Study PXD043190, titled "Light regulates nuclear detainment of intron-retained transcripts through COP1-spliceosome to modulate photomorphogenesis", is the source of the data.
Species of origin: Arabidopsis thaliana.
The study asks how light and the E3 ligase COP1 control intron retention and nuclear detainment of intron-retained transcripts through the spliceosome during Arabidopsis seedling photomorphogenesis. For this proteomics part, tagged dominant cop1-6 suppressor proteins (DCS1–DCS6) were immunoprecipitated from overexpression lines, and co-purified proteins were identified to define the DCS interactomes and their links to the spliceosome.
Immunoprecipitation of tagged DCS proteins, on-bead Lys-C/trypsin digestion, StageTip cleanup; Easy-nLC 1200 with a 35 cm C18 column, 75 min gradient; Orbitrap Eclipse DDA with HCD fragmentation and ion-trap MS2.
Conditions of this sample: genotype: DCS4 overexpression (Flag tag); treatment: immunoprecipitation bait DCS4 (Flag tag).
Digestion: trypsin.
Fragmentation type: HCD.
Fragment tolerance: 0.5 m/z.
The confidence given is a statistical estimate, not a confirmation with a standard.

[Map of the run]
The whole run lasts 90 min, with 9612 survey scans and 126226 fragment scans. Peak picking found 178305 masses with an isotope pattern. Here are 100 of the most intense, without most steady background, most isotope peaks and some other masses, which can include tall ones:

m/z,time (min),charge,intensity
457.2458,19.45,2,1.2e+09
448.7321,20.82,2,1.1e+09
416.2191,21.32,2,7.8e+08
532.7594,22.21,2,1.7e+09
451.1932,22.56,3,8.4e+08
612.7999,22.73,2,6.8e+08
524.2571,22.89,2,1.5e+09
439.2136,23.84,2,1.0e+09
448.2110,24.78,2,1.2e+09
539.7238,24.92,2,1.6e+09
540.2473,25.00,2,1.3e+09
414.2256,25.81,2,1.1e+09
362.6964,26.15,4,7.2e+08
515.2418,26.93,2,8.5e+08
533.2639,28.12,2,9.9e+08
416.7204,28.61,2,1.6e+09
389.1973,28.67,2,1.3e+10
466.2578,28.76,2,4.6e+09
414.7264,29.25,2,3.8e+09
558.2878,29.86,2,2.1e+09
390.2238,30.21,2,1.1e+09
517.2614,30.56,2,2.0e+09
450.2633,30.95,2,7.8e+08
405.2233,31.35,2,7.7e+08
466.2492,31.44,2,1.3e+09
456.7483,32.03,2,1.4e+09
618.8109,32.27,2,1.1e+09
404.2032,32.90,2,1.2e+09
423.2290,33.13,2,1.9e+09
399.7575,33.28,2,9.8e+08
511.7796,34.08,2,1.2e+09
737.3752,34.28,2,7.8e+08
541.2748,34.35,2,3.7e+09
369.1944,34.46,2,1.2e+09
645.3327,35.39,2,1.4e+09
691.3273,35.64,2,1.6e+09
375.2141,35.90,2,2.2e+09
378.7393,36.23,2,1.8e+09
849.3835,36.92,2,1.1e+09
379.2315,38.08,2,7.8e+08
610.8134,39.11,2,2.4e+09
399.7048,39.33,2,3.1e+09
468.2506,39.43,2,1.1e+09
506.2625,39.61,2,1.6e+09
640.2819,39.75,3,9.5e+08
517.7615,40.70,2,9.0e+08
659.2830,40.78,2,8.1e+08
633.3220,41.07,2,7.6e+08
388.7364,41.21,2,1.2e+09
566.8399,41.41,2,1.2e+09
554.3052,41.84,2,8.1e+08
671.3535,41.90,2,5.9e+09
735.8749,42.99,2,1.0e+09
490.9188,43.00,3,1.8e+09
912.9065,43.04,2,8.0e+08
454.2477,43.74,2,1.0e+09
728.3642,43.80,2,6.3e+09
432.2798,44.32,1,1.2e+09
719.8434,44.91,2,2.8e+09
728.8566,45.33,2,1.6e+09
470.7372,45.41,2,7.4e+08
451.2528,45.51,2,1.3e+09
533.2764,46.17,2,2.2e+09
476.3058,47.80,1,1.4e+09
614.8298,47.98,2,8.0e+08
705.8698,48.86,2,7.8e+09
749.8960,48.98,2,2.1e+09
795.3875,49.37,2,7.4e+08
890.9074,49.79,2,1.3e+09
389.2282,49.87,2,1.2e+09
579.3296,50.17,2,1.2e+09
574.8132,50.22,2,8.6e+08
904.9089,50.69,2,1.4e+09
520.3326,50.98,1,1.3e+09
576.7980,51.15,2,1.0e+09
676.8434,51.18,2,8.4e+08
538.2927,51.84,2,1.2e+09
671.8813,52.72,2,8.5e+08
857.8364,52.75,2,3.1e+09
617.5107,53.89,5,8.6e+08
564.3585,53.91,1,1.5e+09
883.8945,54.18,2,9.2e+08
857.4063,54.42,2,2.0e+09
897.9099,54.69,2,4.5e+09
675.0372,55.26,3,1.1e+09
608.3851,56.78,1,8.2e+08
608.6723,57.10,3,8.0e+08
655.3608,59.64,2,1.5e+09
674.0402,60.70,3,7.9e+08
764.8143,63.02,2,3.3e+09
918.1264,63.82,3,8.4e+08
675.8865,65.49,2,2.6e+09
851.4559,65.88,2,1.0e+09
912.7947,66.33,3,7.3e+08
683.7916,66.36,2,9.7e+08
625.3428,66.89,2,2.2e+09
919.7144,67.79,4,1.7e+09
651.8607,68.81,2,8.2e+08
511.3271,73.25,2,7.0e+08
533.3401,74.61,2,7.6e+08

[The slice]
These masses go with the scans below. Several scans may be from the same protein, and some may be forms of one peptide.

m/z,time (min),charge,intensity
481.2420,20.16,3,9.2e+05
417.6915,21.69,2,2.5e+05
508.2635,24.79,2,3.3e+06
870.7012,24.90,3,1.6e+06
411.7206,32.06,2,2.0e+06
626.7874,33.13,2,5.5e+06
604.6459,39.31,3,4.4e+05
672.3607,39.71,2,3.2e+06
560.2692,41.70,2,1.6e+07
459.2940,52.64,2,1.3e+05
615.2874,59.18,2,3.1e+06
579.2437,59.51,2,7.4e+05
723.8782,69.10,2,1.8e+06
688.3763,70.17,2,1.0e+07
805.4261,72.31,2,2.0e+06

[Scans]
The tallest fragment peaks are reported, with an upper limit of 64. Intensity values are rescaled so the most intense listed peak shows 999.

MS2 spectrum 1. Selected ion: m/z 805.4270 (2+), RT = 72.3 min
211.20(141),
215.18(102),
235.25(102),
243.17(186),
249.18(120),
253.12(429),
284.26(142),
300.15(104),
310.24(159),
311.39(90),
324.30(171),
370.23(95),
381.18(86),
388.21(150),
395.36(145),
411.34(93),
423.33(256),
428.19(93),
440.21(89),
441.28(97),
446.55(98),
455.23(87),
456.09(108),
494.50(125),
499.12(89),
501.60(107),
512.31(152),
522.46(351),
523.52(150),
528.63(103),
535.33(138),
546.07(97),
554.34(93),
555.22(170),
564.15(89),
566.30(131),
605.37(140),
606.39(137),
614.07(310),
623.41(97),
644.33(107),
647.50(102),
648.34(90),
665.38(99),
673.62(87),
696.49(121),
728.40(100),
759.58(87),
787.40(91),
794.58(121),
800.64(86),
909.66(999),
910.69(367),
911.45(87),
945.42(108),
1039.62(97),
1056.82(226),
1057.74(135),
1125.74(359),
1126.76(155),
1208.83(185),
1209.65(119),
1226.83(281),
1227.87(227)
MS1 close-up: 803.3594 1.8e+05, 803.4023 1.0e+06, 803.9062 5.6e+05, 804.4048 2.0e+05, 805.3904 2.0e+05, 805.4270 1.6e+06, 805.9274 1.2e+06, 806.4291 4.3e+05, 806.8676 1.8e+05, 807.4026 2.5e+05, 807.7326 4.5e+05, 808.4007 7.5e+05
Suggested sequence: VPLIVTGNDFSTLYA - 99%
Interpreted peaks:
253.12 y2 +YA
554.34 y5 +STL
310.24 b3 +VPL
423.33 b4 +I
522.46 b5 +V
623.41 b6 +T
794.58 b8 +GN
909.66 b9 +D
235.25 y2-H2O
605.37 b6-H2O
1039.62 b10-NH3
1125.74 b11-H2O
395.36 a4
494.50 a5
523.52 b5 iso1
910.69 b9 iso1
1126.76 b11-H2O iso1

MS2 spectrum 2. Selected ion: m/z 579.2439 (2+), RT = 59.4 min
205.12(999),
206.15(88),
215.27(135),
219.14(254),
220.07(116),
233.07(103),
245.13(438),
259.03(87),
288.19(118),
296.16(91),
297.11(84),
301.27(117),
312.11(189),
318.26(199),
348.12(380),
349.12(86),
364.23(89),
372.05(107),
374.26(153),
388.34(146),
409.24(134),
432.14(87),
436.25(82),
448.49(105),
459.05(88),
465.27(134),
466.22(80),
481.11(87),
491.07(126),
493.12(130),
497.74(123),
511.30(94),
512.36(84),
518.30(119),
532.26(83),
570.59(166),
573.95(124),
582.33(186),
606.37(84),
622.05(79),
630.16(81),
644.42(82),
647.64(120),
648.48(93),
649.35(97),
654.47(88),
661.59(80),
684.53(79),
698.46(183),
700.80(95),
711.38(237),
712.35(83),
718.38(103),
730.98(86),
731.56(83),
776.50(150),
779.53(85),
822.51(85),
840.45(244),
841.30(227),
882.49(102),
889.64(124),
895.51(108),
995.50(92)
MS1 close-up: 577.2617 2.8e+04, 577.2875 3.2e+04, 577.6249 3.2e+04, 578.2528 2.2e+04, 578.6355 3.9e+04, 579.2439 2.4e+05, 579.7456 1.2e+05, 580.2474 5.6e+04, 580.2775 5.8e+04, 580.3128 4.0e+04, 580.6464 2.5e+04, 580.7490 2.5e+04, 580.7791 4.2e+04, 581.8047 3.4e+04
Suggested sequence: M(ox)AEYAEELW - 99%
Interpreted peaks:
205.12 y1 +W
318.26 y2 +L
219.14 b2 +M(ox)A
348.12 b3 +E
511.30 b4 +Y
582.33 b5 +A
711.38 b6 +E
840.45 b7 +E
570.59 p-H2O^2
712.35 b6 iso1

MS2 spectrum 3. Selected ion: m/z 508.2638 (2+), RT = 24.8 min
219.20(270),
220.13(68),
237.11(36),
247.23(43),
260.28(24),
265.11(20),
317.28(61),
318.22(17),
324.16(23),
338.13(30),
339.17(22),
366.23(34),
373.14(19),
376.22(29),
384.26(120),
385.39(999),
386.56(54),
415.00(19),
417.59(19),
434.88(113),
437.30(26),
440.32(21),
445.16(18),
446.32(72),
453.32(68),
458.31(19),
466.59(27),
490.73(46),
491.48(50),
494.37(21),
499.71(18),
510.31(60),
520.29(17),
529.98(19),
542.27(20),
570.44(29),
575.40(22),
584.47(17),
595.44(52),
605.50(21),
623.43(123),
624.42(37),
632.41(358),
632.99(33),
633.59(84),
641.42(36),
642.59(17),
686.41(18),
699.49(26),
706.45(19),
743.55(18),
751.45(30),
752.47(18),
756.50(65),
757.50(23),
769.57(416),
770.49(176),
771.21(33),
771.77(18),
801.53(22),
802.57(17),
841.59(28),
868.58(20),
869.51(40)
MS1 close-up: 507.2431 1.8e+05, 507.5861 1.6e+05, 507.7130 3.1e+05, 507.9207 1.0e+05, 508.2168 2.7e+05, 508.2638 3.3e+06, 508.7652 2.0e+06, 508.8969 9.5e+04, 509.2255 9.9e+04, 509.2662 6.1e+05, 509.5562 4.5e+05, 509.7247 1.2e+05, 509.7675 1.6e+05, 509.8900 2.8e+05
Suggested sequence: FVHGEEGLK - 99%
Interpreted peaks:
260.28 y2 +LK
317.28 y3 +G
446.32 y4 +E
575.40 y5 +E
632.41 y6 +G
769.57 y7 +H
385.39 y7^2
434.88 y8^2 +V
247.23 b2 +FV
384.26 b3 +H
570.44 b5 +GE
699.49 b6 +E
756.50 b7 +G
869.51 b8 +L
751.45 y7-H2O
366.23 b3-H2O
219.20 a2
757.50 b7 iso1
770.49 y7 iso1

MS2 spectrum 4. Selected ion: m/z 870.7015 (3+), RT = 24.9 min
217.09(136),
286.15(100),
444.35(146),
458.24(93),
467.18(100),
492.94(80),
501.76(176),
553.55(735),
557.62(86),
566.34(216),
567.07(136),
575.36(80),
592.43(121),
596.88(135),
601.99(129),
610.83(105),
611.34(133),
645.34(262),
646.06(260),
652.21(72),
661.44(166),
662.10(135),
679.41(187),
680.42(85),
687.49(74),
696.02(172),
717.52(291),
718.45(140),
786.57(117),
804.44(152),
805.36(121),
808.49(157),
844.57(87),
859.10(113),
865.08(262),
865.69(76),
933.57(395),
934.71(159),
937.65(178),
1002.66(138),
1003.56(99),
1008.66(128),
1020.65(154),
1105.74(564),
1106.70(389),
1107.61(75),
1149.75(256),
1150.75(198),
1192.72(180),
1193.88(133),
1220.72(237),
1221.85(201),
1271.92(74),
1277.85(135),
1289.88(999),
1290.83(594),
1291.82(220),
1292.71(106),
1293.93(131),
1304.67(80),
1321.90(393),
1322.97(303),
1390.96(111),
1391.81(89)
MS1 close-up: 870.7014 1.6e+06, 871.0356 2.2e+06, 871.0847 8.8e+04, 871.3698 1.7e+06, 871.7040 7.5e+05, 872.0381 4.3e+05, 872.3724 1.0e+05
Suggested sequence: RDTAGSESESEATPSPAEESGSGEDK - 99%
Interpreted peaks:
592.43 y6
679.41 y7 +S
808.49 y8 +E
937.65 y9 +E
1008.66 y10 +A
1105.74 y11 +P
553.55 y11^2
1192.72 y12 +S
1289.88 y13 +P
1390.96 y14 +T
696.02 y14^2
444.35 b4
717.52 b7 +GSE
804.44 b8 +S
933.57 b9 +E
1020.65 b10 +S
1149.75 b11 +E
1220.72 b12 +A
1321.90 b13 +T
786.57 b8-H2O
1002.66 b10-H2O
575.36 y6-NH3 or b11^2
661.44 b13^2 or y7-H2O
865.08 p-H2O^3
680.42 y7 iso1
718.45 b7 iso1
934.71 b9 iso1
1003.56 b10-H2O iso1
1106.70 y11 iso1
1150.75 b11 iso1
1193.88 y12 iso1
1221.85 b12 iso1
1290.83 y13 iso1
1322.97 b13 iso1
1391.81 y14 iso1

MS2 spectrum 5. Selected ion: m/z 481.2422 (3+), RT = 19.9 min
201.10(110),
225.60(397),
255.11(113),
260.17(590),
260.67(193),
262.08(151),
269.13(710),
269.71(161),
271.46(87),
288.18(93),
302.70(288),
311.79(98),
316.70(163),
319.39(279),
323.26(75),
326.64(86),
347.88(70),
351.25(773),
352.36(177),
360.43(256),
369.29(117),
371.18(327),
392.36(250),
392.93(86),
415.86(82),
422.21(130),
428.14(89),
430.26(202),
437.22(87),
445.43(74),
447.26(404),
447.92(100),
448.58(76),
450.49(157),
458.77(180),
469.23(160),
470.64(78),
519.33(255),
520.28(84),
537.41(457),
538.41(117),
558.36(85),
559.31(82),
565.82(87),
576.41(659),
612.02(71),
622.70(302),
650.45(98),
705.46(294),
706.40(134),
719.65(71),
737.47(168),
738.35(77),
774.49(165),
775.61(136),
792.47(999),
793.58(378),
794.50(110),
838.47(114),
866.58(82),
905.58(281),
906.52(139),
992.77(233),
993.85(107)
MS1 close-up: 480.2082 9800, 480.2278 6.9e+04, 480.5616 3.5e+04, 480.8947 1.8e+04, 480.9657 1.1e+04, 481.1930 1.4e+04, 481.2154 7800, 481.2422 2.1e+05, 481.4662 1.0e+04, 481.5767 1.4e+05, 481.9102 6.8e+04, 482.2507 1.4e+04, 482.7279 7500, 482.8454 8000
Suggested sequence: RGHVSLSEEQGSR - 99%
Interpreted peaks:
319.39 y3 +GSR
447.26 y4 +Q
576.41 y5 +E
705.46 y6 +E
792.47 y7 +S
905.58 y8 +L
351.25 b3 +RGH
450.49 b4 +V
537.41 b5 +S
269.13 b5^2
650.45 b6 +L
737.47 b7 +S
369.29 b7^2
866.58 b8 +E
558.36 y5-H2O
774.49 y7-H2O
719.65 b7-H2O
360.43 b7-H2O^2
323.26 a3
352.36 b3 iso1
538.41 b5 iso1
706.40 y6 iso1
738.35 b7 iso1
793.58 y7 iso1
906.52 y8 iso1

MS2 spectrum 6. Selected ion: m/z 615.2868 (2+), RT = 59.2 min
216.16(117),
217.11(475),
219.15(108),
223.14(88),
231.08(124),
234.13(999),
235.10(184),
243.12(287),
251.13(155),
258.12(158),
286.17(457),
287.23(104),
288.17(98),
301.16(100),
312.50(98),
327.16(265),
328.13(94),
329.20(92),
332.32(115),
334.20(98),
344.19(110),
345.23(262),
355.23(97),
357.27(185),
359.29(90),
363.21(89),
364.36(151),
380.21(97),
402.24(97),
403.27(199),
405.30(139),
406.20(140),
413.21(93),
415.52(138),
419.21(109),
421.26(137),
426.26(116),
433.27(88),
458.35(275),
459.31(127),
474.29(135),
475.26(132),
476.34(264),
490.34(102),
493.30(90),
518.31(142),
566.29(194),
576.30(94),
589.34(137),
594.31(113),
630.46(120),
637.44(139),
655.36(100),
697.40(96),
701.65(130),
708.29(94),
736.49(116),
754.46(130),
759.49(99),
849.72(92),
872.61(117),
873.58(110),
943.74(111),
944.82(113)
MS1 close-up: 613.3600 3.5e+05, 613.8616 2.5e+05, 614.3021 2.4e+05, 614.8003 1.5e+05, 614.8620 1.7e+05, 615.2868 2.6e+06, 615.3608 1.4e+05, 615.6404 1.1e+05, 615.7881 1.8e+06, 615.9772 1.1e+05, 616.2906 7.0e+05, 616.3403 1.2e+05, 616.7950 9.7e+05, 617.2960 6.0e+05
Suggested sequence: VADAFSYLETN - 98%
Interpreted peaks:
234.13 y2 +TN
363.21 y3 +E
476.34 y4 +L
286.17 b3 +VAD
357.27 b4 +A
754.46 b7 +FSY
216.16 y2-H2O
217.11 y2-NH3
345.23 y3-H2O
458.35 y4-H2O

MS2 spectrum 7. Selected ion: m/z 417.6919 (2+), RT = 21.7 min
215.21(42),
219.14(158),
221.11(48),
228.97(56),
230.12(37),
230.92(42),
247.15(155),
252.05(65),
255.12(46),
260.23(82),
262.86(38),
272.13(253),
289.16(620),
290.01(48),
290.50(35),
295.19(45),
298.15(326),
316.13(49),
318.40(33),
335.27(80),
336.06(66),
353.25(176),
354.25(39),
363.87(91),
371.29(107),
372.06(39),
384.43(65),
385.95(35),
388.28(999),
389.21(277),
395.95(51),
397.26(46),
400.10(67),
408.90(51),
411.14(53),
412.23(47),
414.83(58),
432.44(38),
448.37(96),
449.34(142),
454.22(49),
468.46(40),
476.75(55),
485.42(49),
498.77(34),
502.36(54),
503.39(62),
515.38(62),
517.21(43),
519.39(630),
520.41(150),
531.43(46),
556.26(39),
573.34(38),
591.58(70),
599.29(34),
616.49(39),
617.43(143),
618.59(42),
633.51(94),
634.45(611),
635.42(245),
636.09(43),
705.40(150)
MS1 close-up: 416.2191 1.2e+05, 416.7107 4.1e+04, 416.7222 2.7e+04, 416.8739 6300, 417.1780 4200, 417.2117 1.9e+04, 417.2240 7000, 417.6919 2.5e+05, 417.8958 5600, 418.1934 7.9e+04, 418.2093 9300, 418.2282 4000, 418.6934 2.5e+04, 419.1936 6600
Suggested sequence: EADMVNR - 85%; or none of these - 15%
Interpreted peaks:
289.16 y2 +NR
388.28 y3 +V
519.39 y4 +M
260.23 y4^2
634.45 y5 +D
705.40 y6 +A
353.25 y6^2
316.13 b3 +EAD
272.13 y2-NH3
371.29 y3-NH3
298.15 b3-H2O
389.21 y3 iso1
520.41 y4 iso1
635.42 y5 iso1

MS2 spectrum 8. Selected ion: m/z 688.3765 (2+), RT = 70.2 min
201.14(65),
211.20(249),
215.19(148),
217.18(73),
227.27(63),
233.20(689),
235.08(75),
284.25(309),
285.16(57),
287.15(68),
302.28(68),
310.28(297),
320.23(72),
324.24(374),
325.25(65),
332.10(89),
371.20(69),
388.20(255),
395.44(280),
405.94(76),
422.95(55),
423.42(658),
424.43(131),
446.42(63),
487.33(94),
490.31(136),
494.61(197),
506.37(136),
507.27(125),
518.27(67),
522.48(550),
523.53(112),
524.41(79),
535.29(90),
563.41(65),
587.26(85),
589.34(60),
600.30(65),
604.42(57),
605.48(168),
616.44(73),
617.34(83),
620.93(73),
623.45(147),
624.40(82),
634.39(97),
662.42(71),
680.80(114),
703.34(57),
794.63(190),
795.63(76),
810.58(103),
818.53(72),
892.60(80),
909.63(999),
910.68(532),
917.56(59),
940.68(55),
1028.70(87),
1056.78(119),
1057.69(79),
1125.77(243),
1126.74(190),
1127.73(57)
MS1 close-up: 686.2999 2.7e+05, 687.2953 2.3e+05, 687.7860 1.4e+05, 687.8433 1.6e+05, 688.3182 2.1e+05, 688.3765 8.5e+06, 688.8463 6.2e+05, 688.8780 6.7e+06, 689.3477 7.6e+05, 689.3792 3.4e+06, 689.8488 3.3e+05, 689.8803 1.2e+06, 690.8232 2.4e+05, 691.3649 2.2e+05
Relative to scan 1, the neutral mass is about 234.10 Da lighter. Shared peaks include scan 1's b3, b4, b5, b6, b8 and b9. Moved by the same mass: that scan's y5 to 320.23 (y3 here).
Suggested sequence: VPLIVTGNDFSTL - 99%
Interpreted peaks:
233.20 y2 +TL
320.23 y3 +S
310.28 b3 +VPL
423.42 b4 +I
522.48 b5 +V
623.45 b6 +T
794.63 b8 +GN
909.63 b9 +D
1056.78 b10 +F
215.19 y2-H2O
302.28 y3-H2O
605.48 b6-H2O
892.60 b9-NH3
1125.77 b11-H2O
395.44 a4
1028.70 a10
424.43 b4 iso1
523.53 b5 iso1
795.63 b8 iso1
910.68 b9 iso1
1057.69 b10 iso1

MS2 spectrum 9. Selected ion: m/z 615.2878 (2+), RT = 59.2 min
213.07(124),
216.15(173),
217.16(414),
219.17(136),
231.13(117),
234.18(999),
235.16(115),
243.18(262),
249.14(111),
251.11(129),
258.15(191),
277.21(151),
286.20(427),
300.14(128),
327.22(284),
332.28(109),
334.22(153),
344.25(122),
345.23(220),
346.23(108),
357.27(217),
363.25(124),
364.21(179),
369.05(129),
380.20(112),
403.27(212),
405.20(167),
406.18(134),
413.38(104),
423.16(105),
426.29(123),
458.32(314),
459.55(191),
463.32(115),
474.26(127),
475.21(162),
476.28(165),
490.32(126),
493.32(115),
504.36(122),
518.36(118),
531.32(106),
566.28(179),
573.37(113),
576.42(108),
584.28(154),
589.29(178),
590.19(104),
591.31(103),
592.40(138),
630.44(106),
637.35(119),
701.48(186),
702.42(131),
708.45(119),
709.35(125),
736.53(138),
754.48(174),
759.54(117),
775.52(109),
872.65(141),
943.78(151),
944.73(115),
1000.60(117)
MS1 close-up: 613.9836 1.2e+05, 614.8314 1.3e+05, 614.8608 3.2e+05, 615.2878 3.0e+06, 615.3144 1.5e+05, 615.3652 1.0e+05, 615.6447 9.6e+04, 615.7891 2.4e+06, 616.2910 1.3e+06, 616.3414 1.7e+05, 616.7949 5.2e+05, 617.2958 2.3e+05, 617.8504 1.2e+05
Same precursor as scan 6 and at about the same time. Shared peaks include scan 6's b3, b4, b7, y2, y3 and y4.
Suggested sequence: VADAFSYLETN - 99%
Interpreted peaks:
234.18 y2 +TN
363.25 y3 +E
476.28 y4 +L
286.20 b3 +VAD
357.27 b4 +A
504.36 b5 +F
754.48 b7 +SY
216.15 y2-H2O
217.16 y2-NH3
345.23 y3-H2O
458.32 y4-H2O
709.35 y6-NH3
573.37 b6-H2O
258.15 a3

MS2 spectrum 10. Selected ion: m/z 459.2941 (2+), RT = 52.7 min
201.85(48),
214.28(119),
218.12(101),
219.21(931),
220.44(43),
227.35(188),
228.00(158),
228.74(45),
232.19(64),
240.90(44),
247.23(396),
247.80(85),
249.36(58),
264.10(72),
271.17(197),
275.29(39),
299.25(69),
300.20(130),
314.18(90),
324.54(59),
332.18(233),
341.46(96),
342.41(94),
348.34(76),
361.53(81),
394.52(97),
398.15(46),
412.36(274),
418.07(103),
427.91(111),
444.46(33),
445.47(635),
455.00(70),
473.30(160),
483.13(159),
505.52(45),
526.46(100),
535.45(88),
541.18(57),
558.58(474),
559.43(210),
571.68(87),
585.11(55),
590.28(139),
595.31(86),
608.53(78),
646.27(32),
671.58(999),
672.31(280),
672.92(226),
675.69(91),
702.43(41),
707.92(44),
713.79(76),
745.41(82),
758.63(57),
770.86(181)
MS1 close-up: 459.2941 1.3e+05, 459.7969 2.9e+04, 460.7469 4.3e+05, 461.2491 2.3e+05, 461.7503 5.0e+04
Suggested sequence: FVIIIGGAK - 99%
Interpreted peaks:
218.12 y2 +AK
275.29 y3 +G
445.47 y5 +IG
558.58 y6 +I
671.58 y7 +I
247.23 b2 +FV
473.30 b4 +II
219.21 a2
332.18 y4 or a3
559.43 y6 iso1

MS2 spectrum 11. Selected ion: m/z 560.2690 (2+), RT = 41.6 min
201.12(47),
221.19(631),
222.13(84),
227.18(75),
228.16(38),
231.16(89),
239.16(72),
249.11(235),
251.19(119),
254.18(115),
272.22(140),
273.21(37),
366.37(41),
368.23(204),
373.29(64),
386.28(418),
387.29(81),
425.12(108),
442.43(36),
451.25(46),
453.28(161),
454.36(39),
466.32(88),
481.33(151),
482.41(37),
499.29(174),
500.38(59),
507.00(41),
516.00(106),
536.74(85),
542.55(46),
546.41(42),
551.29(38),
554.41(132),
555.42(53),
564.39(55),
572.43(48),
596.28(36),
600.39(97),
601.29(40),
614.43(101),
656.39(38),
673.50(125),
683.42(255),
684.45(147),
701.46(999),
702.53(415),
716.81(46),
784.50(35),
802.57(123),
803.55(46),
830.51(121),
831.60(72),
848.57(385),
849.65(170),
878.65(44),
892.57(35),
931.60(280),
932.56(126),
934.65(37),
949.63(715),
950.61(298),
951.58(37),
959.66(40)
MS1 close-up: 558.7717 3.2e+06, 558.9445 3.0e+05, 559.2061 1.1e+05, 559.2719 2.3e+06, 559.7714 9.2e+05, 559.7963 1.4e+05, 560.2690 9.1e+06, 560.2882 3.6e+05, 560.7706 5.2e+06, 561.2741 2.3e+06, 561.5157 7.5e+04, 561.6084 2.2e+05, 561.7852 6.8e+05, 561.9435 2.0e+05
Suggested sequence: AVTFSDLHTE - 99%
Interpreted peaks:
249.11 y2 +TE
386.28 y3 +H
499.29 y4 +L
614.43 y5 +D
701.46 y6 +S
848.57 y7 +F
425.12 y7^2
949.63 y8 +T
272.22 b3 +AVT
231.16 y2-H2O
368.23 y3-H2O
481.33 y4-H2O
596.28 y5-H2O
683.42 y6-H2O
830.51 y7-H2O
931.60 y8-H2O
516.00 y9-H2O^2
254.18 b3-H2O
387.29 y3 iso1
482.41 y4-H2O iso1
500.38 y4 iso1
684.45 y6-H2O iso1
702.53 y6 iso1
831.60 y7-H2O iso1
849.65 y7 iso1
932.56 y8-H2O iso1
950.61 y8 iso1

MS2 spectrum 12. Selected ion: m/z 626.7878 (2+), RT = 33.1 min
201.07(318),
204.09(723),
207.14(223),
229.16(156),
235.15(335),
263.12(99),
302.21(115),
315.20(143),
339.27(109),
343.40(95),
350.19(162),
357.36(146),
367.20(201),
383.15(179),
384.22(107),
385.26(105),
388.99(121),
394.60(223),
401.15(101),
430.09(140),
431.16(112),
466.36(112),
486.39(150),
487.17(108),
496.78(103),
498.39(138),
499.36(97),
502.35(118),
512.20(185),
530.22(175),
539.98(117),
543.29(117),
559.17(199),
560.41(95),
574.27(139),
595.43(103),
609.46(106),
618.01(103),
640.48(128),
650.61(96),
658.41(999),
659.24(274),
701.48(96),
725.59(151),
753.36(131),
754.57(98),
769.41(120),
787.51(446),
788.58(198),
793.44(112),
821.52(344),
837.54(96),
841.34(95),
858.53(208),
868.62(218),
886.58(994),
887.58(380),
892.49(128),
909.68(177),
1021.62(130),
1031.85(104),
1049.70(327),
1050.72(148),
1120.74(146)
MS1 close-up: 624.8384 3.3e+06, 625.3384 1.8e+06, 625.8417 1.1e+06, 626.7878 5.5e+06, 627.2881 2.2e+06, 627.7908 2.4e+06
Suggested sequence: DLKEGDEVYAN - 99%
Interpreted peaks:
204.09 y2 +AN
367.20 y3 +Y
466.36 y4 +V
595.43 y5 +E
229.16 b2 +DL
357.36 b3 +K
486.39 b4 +E
543.29 b5 +G
658.41 b6 +D
787.51 b7 +E
886.58 b8 +V
1049.70 b9 +Y
1120.74 b10 +A
350.19 y3-NH3
339.27 b3-H2O
640.48 b6-H2O
769.41 b7-H2O
201.07 a2
618.01 p-H2O^2
659.24 b6 iso1
788.58 b7 iso1
887.58 b8 iso1
1050.72 b9 iso1

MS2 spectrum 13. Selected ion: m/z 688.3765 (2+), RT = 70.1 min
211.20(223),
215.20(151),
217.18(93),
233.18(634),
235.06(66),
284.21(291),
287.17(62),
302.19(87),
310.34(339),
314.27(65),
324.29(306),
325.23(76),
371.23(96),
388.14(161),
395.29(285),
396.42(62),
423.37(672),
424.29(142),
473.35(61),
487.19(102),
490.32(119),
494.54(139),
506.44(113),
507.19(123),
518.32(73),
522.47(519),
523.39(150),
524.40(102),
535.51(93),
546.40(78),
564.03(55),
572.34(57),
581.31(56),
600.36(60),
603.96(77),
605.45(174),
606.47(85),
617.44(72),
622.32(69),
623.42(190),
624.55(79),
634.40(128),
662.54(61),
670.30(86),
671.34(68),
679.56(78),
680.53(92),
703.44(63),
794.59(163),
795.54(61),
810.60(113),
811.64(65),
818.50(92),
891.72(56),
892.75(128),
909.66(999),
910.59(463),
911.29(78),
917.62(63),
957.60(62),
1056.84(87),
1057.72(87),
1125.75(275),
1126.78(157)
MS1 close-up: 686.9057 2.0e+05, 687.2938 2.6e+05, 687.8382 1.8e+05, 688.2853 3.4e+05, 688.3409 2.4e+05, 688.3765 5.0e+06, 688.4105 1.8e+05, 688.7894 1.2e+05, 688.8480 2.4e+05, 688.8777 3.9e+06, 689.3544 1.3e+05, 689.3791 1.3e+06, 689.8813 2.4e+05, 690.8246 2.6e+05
Same precursor as scan 8 and at about the same time. Recurring here: scan 8's b3, b4, b5, b6, b8, b9 and y2.
Suggested sequence: VPLIVTGNDFSTL - 99%
Interpreted peaks:
233.18 y2 +TL
310.34 b3 +VPL
423.37 b4 +I
522.47 b5 +V
623.42 b6 +T
680.53 b7 +G
794.59 b8 +N
909.66 b9 +D
215.20 y2-H2O
302.19 y3-H2O
605.45 b6-H2O
662.54 b7-H2O
891.72 b9-H2O
1125.75 b11-H2O
494.54 a5
424.29 b4 iso1
523.39 b5 iso1
606.47 b6-H2O iso1
624.55 b6 iso1
795.54 b8 iso1
910.59 b9 iso1
1126.78 b11-H2O iso1

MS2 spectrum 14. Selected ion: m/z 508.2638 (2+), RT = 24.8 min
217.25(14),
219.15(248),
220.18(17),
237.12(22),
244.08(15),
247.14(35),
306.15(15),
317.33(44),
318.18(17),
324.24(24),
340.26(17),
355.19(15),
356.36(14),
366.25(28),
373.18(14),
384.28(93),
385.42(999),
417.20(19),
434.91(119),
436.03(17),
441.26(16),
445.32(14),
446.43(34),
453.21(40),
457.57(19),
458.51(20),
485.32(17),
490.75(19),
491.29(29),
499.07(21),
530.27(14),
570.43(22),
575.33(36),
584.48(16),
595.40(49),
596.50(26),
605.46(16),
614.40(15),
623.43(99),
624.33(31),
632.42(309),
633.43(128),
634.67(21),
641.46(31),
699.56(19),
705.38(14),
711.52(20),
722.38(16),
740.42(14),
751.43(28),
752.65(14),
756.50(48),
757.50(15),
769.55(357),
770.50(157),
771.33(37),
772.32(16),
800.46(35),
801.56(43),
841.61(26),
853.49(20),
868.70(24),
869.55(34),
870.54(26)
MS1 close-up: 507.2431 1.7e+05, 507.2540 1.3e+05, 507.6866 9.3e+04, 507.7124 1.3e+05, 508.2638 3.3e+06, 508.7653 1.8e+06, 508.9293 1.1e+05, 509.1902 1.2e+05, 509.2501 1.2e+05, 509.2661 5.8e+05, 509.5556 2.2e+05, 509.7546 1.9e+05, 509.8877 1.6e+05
Same precursor as scan 3 and at about the same time. Recurring here: scan 3's b8, y3, y4, y5, y6, y7, y7^2 and y8^2.
Suggested sequence: FVHGEEGLK - 99%
Interpreted peaks:
317.33 y3 +GLK
446.43 y4 +E
575.33 y5 +E
632.42 y6 +G
769.55 y7 +H
385.42 y7^2
868.70 y8 +V
434.91 y8^2
247.14 b2 +FV
384.28 b3 +H
570.43 b5 +GE
756.50 b7 +EG
869.55 b8 +L
751.43 y7-H2O
366.25 b3-H2O
219.15 a2
633.43 y6 iso1
757.50 b7 iso1
770.50 y7 iso1

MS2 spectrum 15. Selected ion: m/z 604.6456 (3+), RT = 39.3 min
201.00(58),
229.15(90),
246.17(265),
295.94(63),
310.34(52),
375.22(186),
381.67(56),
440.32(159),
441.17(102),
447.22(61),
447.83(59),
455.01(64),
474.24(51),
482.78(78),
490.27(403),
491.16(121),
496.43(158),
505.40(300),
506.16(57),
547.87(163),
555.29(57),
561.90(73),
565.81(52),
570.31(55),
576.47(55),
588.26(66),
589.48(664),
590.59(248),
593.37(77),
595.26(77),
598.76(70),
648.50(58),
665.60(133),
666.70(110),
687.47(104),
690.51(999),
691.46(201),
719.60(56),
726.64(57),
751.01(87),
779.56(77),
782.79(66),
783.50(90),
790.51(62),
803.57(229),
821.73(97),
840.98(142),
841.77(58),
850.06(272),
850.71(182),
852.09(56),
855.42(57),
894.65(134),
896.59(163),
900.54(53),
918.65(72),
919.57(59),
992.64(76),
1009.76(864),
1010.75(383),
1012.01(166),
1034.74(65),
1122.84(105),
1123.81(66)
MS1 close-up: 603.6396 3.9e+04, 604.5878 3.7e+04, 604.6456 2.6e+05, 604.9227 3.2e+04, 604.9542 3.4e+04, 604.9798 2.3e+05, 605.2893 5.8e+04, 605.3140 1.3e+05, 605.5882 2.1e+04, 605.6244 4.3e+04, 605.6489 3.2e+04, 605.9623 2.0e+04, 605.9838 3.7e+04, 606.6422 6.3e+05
Suggested sequence: LGIRPQNDDLTVDEAR - 99%
Interpreted peaks:
246.17 y2 +AR
375.22 y3 +E
490.27 y4 +D
589.48 y5 +V
690.51 y6 +T
803.57 y7 +L
918.65 y8 +D
821.73 y14^2
850.06 y15^2 +G
440.32 b4
665.60 b6 +PQ
779.56 b7 +N
894.65 b8 +D
447.83 b8^2
1009.76 b9 +D
505.40 b9^2
1122.84 b10 +L
719.60 b13^2 +TVD
229.15 y2-NH3
648.50 b6-NH3
496.43 b9-H2O^2
491.16 y4 iso1
590.59 y5 iso1
691.46 y6 iso1
1010.75 b9 iso1
1123.81 b10 iso1

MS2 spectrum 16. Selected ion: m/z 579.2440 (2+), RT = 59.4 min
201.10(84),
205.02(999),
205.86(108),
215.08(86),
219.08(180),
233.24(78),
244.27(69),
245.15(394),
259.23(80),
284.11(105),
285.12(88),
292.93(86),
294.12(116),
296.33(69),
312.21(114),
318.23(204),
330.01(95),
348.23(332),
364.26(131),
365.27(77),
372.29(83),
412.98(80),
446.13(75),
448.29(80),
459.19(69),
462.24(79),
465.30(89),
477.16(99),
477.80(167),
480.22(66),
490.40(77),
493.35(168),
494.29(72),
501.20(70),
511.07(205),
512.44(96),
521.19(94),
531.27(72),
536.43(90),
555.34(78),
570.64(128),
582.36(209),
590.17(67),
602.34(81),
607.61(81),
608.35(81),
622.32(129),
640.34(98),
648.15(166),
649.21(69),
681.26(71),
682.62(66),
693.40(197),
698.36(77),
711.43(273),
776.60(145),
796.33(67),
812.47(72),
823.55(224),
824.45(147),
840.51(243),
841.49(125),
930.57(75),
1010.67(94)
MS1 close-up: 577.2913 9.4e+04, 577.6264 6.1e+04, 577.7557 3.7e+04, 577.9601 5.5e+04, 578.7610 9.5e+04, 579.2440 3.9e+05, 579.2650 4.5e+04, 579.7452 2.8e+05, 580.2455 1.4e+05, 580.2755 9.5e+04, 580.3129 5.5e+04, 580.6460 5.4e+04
The same precursor as scan 2 and at about the same time. Recurring here: that scan's b2, b3, b4, b5, b6, b7, y1 and y2.
Suggested sequence: M(ox)AEYAEELW - 99%
Interpreted peaks:
205.02 y1 +W
318.23 y2 +L
1010.67 y8
219.08 b2 +M(ox)A
348.23 b3 +E
511.07 b4 +Y
582.36 b5 +A
711.43 b6 +E
840.51 b7 +E
201.10 b2-H2O
493.35 b4-H2O
693.40 b6-H2O
812.47 a7
570.64 p-H2O^2
494.29 b4-H2O iso1
841.49 b7 iso1

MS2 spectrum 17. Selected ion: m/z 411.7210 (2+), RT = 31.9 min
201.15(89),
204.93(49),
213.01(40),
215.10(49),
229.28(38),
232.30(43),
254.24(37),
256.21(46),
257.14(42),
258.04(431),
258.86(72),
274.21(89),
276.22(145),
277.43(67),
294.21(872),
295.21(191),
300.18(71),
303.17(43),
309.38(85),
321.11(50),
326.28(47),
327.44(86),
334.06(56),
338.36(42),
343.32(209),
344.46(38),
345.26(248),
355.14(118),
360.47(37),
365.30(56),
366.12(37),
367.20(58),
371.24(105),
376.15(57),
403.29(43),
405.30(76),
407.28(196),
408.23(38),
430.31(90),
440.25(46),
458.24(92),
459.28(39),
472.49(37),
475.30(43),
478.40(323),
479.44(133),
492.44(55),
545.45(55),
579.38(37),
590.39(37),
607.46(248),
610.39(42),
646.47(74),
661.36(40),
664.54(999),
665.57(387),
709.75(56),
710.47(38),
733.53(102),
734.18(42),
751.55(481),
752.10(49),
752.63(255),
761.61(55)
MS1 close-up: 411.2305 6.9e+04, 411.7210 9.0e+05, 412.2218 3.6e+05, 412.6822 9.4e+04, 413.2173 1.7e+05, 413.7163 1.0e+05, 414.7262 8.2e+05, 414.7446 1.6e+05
Suggested sequence: ASGEAIFK - 95%
Interpreted peaks:
294.21 y2 +FK
407.28 y3 +I
478.40 y4 +A
607.46 y5 +E
664.54 y6 +G
751.55 y7 +S
345.26 b4
276.22 y2-H2O
590.39 y5-NH3
646.47 y6-H2O
733.53 y7-H2O
408.23 y3 iso1
479.44 y4 iso1
665.57 y6 iso1

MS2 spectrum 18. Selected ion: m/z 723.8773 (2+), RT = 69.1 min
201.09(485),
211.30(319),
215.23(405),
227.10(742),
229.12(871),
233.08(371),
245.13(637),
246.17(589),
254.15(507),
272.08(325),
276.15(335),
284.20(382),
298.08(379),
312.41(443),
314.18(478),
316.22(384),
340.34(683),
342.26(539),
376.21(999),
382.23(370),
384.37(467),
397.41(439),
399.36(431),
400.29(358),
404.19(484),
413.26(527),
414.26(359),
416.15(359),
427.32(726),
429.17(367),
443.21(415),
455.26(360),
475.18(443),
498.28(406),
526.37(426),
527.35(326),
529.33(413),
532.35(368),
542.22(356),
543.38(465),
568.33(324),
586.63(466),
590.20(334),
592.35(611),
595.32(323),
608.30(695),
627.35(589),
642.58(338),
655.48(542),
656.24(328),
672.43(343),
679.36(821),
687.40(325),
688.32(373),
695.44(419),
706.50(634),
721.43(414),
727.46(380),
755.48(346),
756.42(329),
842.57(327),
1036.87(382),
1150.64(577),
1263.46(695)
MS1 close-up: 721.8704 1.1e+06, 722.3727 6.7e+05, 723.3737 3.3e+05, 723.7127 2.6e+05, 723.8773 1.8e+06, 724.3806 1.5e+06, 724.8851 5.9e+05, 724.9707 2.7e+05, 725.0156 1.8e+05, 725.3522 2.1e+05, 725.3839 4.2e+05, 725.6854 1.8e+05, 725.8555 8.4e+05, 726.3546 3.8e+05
Suggested sequence: IDISPEIFQGTIN - 80%; or none of these - 20%
Interpreted peaks:
246.17 y2 +IN
404.19 y4 +GT
532.35 y5 +Q
679.36 y6 +F
229.12 b2 +ID
342.26 b3 +I
429.17 b4 +S
526.37 b5 +P
201.09 a2
314.18 a3

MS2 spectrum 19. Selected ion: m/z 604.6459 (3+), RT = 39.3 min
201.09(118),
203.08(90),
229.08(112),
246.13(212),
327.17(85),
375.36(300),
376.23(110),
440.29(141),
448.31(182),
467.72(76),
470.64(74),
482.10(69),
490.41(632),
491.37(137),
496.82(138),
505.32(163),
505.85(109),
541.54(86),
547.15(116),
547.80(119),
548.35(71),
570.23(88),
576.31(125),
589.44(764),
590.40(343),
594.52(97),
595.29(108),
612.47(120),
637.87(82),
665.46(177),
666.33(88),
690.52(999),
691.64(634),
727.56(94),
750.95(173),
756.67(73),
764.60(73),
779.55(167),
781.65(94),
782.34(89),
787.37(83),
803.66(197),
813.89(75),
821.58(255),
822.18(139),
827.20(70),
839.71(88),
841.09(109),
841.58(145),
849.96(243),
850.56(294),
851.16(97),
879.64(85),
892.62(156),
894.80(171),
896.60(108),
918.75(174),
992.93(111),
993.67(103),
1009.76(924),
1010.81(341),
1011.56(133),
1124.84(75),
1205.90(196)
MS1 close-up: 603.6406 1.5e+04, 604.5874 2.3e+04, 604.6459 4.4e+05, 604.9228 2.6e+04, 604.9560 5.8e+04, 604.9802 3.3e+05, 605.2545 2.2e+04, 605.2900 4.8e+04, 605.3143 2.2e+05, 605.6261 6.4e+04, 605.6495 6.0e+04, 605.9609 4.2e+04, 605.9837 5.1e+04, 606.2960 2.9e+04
The same precursor as scan 15 and at about the same time. Recurring here: scan 15's y3, y4, y5, y6, y7, y8, y14^2 and y15^2.
Suggested sequence: LGIRPQNDDLTVDEAR - 99%
Interpreted peaks:
375.36 y3 +EAR
490.41 y4 +D
589.44 y5 +V
690.52 y6 +T
803.66 y7 +L
918.75 y8 +D
821.58 y14^2
849.96 y15^2 +G
440.29 b4
665.46 b6 +PQ
779.55 b7 +N
894.80 b8 +D
1009.76 b9 +D
505.32 b9^2
612.47 b11^2 +LT
376.23 y3 iso1
491.37 y4 iso1
590.40 y5 iso1
666.33 b6 iso1
1010.81 b9 iso1

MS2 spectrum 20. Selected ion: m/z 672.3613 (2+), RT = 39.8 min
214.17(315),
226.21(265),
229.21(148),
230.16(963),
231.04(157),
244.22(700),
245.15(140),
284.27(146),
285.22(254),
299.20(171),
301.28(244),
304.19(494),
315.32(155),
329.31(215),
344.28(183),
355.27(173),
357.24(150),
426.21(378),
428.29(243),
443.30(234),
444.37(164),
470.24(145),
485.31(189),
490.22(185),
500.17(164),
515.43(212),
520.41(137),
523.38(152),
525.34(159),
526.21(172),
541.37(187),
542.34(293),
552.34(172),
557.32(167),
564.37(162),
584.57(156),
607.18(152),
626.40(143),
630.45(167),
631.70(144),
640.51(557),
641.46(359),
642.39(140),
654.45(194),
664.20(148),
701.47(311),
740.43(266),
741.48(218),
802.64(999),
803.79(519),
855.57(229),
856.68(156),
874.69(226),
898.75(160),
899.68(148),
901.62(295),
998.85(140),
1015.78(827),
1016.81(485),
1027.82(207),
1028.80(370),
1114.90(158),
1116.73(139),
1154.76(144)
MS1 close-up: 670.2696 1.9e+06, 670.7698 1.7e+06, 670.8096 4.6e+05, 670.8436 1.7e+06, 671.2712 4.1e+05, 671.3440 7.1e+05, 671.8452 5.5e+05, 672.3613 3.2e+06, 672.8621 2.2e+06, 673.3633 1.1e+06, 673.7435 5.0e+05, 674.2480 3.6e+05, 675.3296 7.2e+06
Suggested sequence: SAAVNVTADASIPK - 99%
Interpreted peaks:
244.22 y2 +PK
357.24 y3 +I
444.37 y4 +S
515.43 y5 +A
630.45 y6 +D
701.47 y7 +A
802.64 y8 +T
901.62 y9 +V
1015.78 y10 +N
230.16 b3 +SAA
329.31 b4 +V
443.30 b5 +N
542.34 b6 +V
226.21 y2-H2O
426.21 b5-NH3
525.34 b6-NH3
626.40 b7-NH3
301.28 a4
803.79 y8 iso1
1016.81 y10 iso1

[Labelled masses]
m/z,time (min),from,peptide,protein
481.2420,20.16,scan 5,RGHVSLSEEQGSR,TRS130
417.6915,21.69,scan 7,EADMVNR,"Ribulose bisphosphate carboxylase/oxygenase activase, chloroplastic (A0A5S9WTY3)"
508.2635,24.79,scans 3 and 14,FVHGEEGLK,EMB2768
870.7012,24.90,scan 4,RDTAGSESESEATPSPAEESGSGEDK,SECE1
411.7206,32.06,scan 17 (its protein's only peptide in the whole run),ASGEAIFK,SETH3 (rests on one peptide)
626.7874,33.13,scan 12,DLKEGDEVYAN,AOR
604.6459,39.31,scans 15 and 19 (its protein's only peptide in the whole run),LGIRPQNDDLTVDEAR,HEN1 (rests on one peptide)
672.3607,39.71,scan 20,SAAVNVTADASIPK,AOR
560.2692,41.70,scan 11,AVTFSDLHTE,At5g19510 (or a close relative)
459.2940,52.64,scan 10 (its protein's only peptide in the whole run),FVIIIGGAK,Dihydrofolate reductase (A0A1P8B8P6) (rests on one peptide)
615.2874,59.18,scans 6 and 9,VADAFSYLETN,AOR
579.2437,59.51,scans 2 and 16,M(ox)AEYAEELW,LFNR1
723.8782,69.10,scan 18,IDISPEIFQGTIN (uncertain),"Uncharacterized protein (A0A654GDA3), if the peptide is right"
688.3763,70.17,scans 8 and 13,VPLIVTGNDFSTL,"Ribulose bisphosphate carboxylase/oxygenase activase, chloroplastic (A0A5S9WTY3)"
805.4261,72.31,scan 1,VPLIVTGNDFSTLYA,"Ribulose bisphosphate carboxylase/oxygenase activase, chloroplastic (A0A5S9WTY3)"

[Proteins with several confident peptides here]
- Scans 1, 7, 8 and 13: 3 peptides of Ribulose bisphosphate carboxylase/oxygenase activase, chloroplastic (At1g73110, A0A5S9WTY3). These scans cover residues 278-299 of its 432 residues.
- Scans 6, 9, 12 and 20: 3 peptides of NADPH-dependent alkenal/one oxidoreductase, chloroplastic (AOR, Q9ZUC1). These scans cover residues 63-76, 157-167 and 364-374 of its 386 residues.